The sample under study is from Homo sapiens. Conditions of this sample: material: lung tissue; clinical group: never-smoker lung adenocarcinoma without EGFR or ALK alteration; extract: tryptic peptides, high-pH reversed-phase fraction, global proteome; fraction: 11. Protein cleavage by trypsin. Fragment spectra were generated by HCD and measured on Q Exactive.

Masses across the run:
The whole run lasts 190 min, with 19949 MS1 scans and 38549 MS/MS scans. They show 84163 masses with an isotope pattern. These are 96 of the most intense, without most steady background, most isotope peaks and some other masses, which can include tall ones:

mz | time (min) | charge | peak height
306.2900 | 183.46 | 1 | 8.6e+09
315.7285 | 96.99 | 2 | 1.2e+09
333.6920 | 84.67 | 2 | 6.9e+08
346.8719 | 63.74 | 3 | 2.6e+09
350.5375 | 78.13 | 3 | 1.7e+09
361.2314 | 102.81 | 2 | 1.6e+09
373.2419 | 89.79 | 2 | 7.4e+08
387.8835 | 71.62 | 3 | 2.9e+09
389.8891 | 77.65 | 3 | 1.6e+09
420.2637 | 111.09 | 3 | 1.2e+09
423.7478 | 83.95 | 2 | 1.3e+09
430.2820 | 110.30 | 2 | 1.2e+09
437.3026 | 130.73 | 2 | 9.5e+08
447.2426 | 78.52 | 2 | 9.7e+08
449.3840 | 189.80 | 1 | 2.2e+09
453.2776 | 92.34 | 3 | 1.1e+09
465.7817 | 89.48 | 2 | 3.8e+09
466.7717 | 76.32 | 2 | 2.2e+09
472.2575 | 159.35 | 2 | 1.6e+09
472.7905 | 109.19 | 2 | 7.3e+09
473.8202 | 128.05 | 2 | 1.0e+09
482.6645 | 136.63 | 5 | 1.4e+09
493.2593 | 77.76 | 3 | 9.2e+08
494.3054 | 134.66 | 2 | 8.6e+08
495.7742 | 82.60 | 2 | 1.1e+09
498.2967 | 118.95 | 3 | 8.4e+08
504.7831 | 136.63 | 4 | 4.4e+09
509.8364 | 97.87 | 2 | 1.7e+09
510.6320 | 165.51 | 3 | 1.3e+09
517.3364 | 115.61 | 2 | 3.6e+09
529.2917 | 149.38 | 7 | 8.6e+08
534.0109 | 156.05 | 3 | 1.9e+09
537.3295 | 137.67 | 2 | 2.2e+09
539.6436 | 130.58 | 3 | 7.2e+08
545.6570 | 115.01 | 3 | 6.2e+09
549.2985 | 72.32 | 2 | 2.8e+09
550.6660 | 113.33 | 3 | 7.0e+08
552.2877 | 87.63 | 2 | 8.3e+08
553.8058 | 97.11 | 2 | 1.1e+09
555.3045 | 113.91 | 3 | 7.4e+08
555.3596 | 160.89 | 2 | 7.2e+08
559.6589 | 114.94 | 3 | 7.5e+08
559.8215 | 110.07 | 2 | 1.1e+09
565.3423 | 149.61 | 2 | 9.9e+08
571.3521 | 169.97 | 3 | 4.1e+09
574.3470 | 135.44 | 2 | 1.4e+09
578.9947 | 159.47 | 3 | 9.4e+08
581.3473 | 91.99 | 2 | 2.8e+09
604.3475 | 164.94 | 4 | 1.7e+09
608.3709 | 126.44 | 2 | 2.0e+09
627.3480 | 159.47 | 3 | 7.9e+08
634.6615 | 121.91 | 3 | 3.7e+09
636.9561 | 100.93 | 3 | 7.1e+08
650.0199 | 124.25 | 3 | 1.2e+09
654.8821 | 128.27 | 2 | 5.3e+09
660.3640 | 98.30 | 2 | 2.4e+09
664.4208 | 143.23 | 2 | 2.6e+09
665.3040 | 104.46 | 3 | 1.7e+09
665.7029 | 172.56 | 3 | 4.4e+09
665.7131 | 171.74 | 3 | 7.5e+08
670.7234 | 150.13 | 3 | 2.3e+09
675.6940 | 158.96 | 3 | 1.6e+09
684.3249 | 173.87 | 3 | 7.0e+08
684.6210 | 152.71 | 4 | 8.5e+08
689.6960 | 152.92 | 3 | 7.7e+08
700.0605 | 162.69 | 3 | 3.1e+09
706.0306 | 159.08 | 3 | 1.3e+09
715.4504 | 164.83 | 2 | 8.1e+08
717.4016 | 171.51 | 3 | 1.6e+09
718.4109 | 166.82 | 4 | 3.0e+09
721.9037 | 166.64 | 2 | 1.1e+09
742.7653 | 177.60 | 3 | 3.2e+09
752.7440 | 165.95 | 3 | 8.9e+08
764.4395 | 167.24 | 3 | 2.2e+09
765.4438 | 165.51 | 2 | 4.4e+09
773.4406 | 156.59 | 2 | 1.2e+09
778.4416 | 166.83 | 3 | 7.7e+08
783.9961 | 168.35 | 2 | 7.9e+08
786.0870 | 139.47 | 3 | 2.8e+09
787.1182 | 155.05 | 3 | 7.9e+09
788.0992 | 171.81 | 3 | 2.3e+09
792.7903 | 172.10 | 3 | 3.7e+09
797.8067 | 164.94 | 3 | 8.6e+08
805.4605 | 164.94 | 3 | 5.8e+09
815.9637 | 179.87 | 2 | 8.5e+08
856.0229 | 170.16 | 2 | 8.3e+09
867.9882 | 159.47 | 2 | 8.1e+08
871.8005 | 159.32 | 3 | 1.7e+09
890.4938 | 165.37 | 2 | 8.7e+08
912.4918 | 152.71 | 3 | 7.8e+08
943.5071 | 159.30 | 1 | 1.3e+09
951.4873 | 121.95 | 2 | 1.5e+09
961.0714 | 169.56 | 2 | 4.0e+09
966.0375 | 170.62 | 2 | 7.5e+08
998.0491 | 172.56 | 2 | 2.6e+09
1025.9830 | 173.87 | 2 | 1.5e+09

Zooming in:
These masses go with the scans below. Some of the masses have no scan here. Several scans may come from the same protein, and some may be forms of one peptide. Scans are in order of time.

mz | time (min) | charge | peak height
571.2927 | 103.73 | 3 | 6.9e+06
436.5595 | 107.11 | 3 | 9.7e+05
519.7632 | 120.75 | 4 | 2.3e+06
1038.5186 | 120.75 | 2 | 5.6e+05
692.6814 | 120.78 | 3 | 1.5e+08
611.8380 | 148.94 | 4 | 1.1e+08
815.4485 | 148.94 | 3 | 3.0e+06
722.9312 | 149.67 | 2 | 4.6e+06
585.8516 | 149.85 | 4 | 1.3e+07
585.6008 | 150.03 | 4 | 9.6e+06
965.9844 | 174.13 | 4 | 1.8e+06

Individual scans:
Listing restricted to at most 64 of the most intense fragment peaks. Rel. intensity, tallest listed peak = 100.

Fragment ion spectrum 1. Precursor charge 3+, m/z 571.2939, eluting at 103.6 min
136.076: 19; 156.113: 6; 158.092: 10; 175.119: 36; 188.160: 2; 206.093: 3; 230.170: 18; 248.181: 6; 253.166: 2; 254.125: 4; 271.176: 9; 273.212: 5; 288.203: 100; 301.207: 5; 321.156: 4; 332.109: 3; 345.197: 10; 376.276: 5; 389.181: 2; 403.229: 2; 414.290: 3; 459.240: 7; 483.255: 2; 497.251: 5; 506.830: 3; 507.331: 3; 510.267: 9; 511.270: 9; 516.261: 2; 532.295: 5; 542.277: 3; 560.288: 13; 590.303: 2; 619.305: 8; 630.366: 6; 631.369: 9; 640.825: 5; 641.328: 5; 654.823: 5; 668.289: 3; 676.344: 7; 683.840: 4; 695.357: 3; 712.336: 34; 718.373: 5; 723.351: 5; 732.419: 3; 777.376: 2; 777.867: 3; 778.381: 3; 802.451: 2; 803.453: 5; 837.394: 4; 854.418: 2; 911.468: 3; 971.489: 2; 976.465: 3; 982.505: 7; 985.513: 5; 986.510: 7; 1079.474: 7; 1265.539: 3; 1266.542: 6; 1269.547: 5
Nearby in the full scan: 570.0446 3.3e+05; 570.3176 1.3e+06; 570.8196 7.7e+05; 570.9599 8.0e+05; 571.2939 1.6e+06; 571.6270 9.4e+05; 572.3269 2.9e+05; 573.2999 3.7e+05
Ranked matches:
* [TMT6plex]-DNTYNRVSEDLR selected as M+1, confident
Fragment assignments:
288.203 → y2
175.119 → y1
712.336 → b10 2+
136.076 → imm Y
230.170 → tag ion
560.288 → b3
158.092 → y1-NH3
345.197 → b1
271.176 → y2-NH3
619.305 → y5
459.240 → b2
718.373 → y6
654.823 → b9 2+
723.351 → b4
497.251 → b6 2+
532.295 → a3
683.840 → y11 2+
837.394 → b5
332.109 → int SED
976.465 → b6-NH3
695.357 → a4
542.277 → b3-H2O
971.489 → y8-NH3
403.229 → y3
590.303 → b8 2+

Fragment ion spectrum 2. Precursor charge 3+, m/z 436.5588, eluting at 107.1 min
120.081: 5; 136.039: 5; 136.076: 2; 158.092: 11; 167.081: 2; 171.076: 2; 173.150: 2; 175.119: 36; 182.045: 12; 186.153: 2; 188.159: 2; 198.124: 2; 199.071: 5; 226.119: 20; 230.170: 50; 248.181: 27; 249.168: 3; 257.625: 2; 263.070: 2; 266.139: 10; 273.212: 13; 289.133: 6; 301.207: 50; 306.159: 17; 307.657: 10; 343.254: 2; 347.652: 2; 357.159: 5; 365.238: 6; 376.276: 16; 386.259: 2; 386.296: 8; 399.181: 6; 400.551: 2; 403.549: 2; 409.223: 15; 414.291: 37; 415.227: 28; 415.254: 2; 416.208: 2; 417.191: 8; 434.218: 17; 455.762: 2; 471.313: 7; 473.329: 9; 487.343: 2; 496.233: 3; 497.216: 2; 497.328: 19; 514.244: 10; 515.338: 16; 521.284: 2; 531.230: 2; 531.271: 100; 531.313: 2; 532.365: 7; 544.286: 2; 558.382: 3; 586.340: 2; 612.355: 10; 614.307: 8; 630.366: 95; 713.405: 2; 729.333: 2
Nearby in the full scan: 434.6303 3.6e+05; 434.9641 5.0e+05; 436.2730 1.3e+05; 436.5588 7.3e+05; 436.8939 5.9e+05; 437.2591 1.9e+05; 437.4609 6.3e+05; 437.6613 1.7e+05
Ranked matches:
* [TMT6plex]-ALTDM[Oxidation]PQMR, confident
Fragment assignments:
531.271 → y4
630.366 → b4
301.207 → b1
230.170 → tag ion
414.291 → b2
175.119 → y1
415.227 → precursor-CH4SO 3+
226.119 → int PQ
497.328 → b3-H2O
434.218 → y3
306.159 → y2
515.338 → b3
273.212 → a1
158.092 → y1-NH3
266.139 → y4 2+
612.355 → b4-H2O
514.244 → y4-NH3
417.191 → y3-NH3
386.296 → a2
614.307 → y5-CH4SO
289.133 → y2-NH3
357.159 → int PQM
713.405 → b5-CH4SO
487.343 → a3
729.333 → y6-CH4SO
416.208 → y3-H2O
263.070 → int DM[Oxidation]
257.625 → y4-NH3 2+
198.124 → int PQ-CO

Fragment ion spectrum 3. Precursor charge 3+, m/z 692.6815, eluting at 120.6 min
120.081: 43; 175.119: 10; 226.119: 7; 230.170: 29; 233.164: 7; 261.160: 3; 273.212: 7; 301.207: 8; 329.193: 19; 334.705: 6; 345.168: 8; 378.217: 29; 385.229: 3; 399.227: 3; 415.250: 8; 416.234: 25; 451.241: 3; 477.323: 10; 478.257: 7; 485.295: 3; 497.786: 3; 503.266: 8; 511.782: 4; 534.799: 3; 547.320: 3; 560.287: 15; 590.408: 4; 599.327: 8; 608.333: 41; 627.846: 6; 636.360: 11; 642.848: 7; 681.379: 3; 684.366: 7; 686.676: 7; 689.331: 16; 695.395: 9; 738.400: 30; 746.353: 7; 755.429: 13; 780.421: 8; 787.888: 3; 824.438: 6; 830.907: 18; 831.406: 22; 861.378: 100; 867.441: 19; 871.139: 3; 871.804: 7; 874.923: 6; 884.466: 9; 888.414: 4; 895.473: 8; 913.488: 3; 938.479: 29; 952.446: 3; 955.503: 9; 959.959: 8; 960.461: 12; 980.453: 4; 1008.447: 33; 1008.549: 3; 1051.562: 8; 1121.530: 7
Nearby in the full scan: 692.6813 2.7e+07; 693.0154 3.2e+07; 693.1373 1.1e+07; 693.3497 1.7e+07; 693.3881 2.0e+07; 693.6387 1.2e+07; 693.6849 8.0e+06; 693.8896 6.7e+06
Ranked matches:
* [TMT6plex]-ADSGEGDFLAEGGGVRGPR, confident
Fragment assignments:
861.378 → b7
120.081 → imm F
608.333 → y12 2+
1008.447 → b8
738.400 → y8-NH3
378.217 → y8 2+
938.479 → y10-NH3
230.170 → tag ion
416.234 → b2
831.406 → y17 2+ iso1
867.441 → y9-NH3
329.193 → y3
830.907 → y17 2+
689.331 → b5
560.287 → b4
755.429 → y8
175.119 → y1
955.503 → y10
884.466 → y9
1051.562 → y11-NH3
301.207 → b1
599.327 → y12-H2O 2+
503.266 → b3
273.212 → a1
746.353 → b6
686.676 → precursor-H2O 3+
478.257 → y10 2+
233.164 → int FL-CO
1121.530 → b9
980.453 → a8
888.414 → y18 2+
681.379 → y7-NH3
485.295 → y4
261.160 → int FL
534.799 → y11 2+

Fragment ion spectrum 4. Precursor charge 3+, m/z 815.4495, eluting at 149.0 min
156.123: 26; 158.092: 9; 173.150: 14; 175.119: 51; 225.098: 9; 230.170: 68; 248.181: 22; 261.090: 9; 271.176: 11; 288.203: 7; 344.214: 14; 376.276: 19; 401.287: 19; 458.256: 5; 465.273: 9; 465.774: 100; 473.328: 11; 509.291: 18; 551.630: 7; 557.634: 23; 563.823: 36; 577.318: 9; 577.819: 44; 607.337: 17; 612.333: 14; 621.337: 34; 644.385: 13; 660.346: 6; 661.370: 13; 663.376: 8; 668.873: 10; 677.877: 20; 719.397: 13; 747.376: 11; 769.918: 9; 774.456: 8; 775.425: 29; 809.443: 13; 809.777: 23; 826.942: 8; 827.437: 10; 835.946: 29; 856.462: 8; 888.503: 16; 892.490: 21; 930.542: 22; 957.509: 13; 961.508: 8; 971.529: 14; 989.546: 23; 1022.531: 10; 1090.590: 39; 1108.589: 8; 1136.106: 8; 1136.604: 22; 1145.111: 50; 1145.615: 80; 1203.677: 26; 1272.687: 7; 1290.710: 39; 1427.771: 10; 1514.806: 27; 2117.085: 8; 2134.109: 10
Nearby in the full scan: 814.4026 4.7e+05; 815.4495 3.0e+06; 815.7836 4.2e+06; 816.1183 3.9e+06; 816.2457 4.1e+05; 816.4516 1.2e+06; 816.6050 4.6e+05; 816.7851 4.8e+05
Ranked matches:
* [TMT6plex]-NNK[TMT6plex]DSHSLTTNIMEILR, confident
Fragment assignments:
465.774 → b4 2+
230.170 → tag ion
175.119 → y1
577.819 → b6 2+
1290.710 → y11
1090.590 → y9
621.337 → b7 2+
835.946 → b11 2+
1514.806 → y13
1203.677 → y10
989.546 → y8
809.777 → precursor-NH3 3+
930.542 → b4
892.490 → b12 2+
677.877 → b8 2+
401.287 → y3
509.291 → b5 2+
888.503 → y7
612.333 → b7-H2O 2+
344.214 → b1
971.529 → y8-H2O
719.397 → b9-H2O 2+
661.370 → y5
809.443 → precursor-H2O 3+
271.176 → y2-NH3
1022.531 → b14 2+
668.873 → b8-H2O 2+
827.437 → b11-NH3 2+
1427.771 → y12
225.098 → int SH
158.092 → y1-NH3
769.918 → b10-H2O 2+
261.090 → int ME
774.456 → y6
826.942 → b11-H2O 2+
288.203 → y2
458.256 → b2

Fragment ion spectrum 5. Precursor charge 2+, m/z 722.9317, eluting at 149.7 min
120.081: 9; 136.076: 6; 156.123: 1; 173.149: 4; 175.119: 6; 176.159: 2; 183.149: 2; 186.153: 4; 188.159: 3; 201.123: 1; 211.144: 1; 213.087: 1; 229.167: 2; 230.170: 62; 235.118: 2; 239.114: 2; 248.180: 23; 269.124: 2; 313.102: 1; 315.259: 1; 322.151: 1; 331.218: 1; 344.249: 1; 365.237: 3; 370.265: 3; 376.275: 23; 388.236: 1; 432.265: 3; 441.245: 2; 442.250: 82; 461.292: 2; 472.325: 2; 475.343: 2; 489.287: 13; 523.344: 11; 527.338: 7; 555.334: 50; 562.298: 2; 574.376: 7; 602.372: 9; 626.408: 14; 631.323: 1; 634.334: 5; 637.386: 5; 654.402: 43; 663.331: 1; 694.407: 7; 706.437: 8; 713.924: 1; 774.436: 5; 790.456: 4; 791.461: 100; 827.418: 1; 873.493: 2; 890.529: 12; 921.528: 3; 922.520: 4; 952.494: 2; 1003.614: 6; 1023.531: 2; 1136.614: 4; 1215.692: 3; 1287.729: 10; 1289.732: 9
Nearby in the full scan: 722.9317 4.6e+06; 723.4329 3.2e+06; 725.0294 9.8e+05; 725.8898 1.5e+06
Ranked matches:
* [TMT6plex]-PDLVPGNFK[TMT6plex], confident
Fragment assignments:
791.461 → y5
442.250 → b2
230.170 → tag ion
555.334 → b3
654.402 → b4
376.275 → y1
626.408 → a4
890.529 → y6
523.344 → y2
120.081 → imm F
694.407 → y4
527.338 → a3
1003.614 → y7
774.436 → y5-NH3
637.386 → y3
922.520 → b7
269.124 → int PGN
713.924 → precursor-H2O 2+

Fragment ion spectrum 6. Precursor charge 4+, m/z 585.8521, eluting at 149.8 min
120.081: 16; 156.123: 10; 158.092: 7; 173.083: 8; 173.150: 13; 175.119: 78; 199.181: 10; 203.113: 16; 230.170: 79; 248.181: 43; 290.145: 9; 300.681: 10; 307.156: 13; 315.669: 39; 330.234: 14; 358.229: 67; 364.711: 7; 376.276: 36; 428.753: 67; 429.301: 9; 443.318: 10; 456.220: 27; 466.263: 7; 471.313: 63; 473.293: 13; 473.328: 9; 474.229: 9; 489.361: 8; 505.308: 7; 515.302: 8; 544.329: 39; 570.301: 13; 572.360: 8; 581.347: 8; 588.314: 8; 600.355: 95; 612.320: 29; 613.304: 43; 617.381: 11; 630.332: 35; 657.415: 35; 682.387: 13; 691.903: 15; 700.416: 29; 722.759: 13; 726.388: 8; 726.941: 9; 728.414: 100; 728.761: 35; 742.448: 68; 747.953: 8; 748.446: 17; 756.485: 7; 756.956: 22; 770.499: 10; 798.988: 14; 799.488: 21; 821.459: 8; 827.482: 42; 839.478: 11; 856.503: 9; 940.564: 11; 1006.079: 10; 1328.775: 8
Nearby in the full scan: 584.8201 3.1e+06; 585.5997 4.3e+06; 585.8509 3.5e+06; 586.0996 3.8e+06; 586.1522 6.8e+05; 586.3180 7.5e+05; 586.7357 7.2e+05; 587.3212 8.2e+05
Ranked matches:
* [TMT6plex]-QLEQVIAK[TMT6plex]DLLPSRDR selected as M+1, confident
Fragment assignments:
728.414 → b4
600.355 → b3
230.170 → tag ion
175.119 → y1
742.448 → b9 2+
358.229 → b1
428.753 → y7 2+
471.313 → b2
613.304 → y5-NH3
827.482 → b5
315.669 → y5 2+
544.329 → int AK[TMT6plex]D
657.415 → int IAK[TMT6plex]D
630.332 → y5
700.416 → y10 2+
612.320 → y5-H2O
456.220 → int PSRD
756.956 → y11 2+
799.488 → a5
748.446 → y11-NH3 2+
691.903 → y10-NH3 2+
798.988 → b10 2+
330.234 → a1
473.293 → int K[TMT6plex]D
307.156 → y5-NH3 2+
839.478 → y7-NH3
940.564 → b6
443.318 → a2
856.503 → y7
429.301 → int AK[TMT6plex]
290.145 → y2
747.953 → y11-H2O 2+
726.388 → y6-NH3
1328.775 → y9
572.360 → a3
581.347 → precursor-NH3 4+
158.092 → y1-NH3

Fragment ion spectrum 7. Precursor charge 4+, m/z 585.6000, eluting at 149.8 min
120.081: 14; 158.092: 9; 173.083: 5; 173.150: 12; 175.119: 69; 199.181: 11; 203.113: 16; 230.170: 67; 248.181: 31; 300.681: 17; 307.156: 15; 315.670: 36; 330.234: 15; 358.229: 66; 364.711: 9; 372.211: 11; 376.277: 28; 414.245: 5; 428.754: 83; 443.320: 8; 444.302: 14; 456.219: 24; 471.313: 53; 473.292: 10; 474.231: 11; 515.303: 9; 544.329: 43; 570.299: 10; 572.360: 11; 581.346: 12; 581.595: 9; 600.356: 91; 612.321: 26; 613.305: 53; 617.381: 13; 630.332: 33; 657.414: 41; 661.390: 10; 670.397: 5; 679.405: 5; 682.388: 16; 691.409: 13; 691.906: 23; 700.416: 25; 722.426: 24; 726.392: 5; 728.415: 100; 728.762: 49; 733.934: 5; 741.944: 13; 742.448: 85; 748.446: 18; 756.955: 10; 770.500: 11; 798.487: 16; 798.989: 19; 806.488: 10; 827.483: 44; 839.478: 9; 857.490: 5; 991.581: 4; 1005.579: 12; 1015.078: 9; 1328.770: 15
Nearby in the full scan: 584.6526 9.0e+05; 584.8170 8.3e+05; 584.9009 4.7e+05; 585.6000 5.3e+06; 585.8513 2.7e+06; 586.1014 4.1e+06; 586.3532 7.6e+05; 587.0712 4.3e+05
Ranked matches:
* [TMT6plex]-QLEQVIAK[TMT6plex]DLLPSRDR, confident
Fragment assignments:
728.415 → b4
600.356 → b3
742.448 → b9 2+
428.754 → y7 2+
175.119 → y1
230.170 → tag ion
358.229 → b1
471.313 → b2
613.305 → y5-NH3
827.483 → b5
544.329 → int AK[TMT6plex]D
657.414 → int IAK[TMT6plex]D
315.670 → y5 2+
630.332 → y5
612.321 → y5-H2O
700.416 → y10 2+
456.219 → int PSRD
722.426 → b15 3+
691.906 → y10-NH3 2+
798.989 → b10 2+
748.446 → y11-NH3 2+
330.234 → a1
307.156 → y5-NH3 2+
691.409 → y10-H2O 2+
581.346 → precursor-NH3 4+
572.360 → a3
372.211 → y6 2+
756.955 → y11 2+
661.390 → y15 3+
806.488 → y12 2+
473.292 → int K[TMT6plex]D
581.595 → precursor-NH3 4+ iso1
158.092 → y1-NH3
839.478 → y7-NH3
443.320 → a2
726.392 → y6-NH3
733.934 → b9-NH3 2+
991.581 → y15 2+

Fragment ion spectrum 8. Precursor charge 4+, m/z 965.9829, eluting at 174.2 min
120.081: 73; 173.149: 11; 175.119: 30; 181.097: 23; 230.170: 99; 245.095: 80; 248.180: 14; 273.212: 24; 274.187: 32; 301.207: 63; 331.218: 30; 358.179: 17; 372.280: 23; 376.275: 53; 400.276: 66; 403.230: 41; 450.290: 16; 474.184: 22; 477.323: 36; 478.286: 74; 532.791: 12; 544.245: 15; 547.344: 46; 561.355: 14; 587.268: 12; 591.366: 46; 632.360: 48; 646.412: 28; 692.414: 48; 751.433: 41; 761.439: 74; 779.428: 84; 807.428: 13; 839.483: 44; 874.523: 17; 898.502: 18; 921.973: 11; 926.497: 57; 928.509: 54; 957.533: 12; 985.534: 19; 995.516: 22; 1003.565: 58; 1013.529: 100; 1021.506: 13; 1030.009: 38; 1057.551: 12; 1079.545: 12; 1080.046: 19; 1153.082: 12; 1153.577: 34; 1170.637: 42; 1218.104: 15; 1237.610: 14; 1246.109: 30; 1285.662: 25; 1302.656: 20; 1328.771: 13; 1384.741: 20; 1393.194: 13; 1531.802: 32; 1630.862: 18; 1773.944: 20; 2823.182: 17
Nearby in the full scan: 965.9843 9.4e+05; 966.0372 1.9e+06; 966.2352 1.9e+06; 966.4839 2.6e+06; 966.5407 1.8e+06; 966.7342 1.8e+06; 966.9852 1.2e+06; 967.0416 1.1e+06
Ranked matches:
* [TMT6plex]-TFPGFFSPM[Oxidation]LGEFVSETESRGSESGIFTNTK[TMT6plex], confident
Fragment assignments:
1013.529 → b7
230.170 → tag ion
779.428 → b5
245.095 → int PM[Oxidation]
478.286 → b2
120.081 → imm F
926.497 → b6
376.275 → y1
632.360 → b4
692.414 → y4
591.366 → y3
547.344 → a3
839.483 → y5
751.433 → a5
1030.009 → y17 2+
477.323 → y2
1246.109 → y21 2+
331.218 → b1
995.516 → b7-H2O
1302.656 → y22 2+
985.534 → a7
1080.046 → y18 2+ iso1
898.502 → a6
358.179 → int PM[Oxidation]L
450.290 → a2
544.245 → int PM[Oxidation]LGE
1021.506 → y17-NH3 2+
1079.545 → y18 2+
1153.082 → y19 2+
921.973 → y15 2+
Probable second peptide in the scan: [TMT6plex]-AVFVDLEPTVIDEVR [z=2] - y1 175.119, y2 274.187, b2 400.276, y3 403.230, b4 646.412, b5 761.439, b6 874.523, y8 928.509, b7 1003.565, y9 1057.551, y10 1170.637, y11 1285.662, y13 1531.802, y14 1630.862

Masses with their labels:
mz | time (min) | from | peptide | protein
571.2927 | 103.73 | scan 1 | [TMT6plex]-DNTYNRVSEDLR selected as M+1 | FGA
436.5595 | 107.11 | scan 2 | [TMT6plex]-ALTDM[Oxidation]PQMR | FGA
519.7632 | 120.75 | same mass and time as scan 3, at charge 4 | [TMT6plex]-ADSGEGDFLAEGGGVRGPR | FGA
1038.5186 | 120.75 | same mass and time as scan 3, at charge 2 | [TMT6plex]-ADSGEGDFLAEGGGVRGPR | FGA
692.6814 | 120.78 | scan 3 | [TMT6plex]-ADSGEGDFLAEGGGVRGPR | FGA
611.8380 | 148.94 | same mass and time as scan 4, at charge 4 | [TMT6plex]-NNK[TMT6plex]DSHSLTTNIMEILR | FGA
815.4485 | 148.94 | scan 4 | [TMT6plex]-NNK[TMT6plex]DSHSLTTNIMEILR | FGA
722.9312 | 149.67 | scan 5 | [TMT6plex]-PDLVPGNFK[TMT6plex] | FGA
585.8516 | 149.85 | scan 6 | [TMT6plex]-QLEQVIAK[TMT6plex]DLLPSRDR selected as M+1 | FGA
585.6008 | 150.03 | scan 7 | [TMT6plex]-QLEQVIAK[TMT6plex]DLLPSRDR | FGA
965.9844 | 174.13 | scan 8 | [TMT6plex]-TFPGFFSPM[Oxidation]LGEFVSETESRGSESGIFTNTK[TMT6plex] | FGA

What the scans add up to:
- Scans 1, 2, 3, 4, 5, 6, 7 and 8: 7 peptides of Fibrinogen alpha chain (FGA, P02671). These scans cover residues 20-38, 98-114, 124-135, 203-218, 230-238, 250-258 and 528-558 of its 866 residues.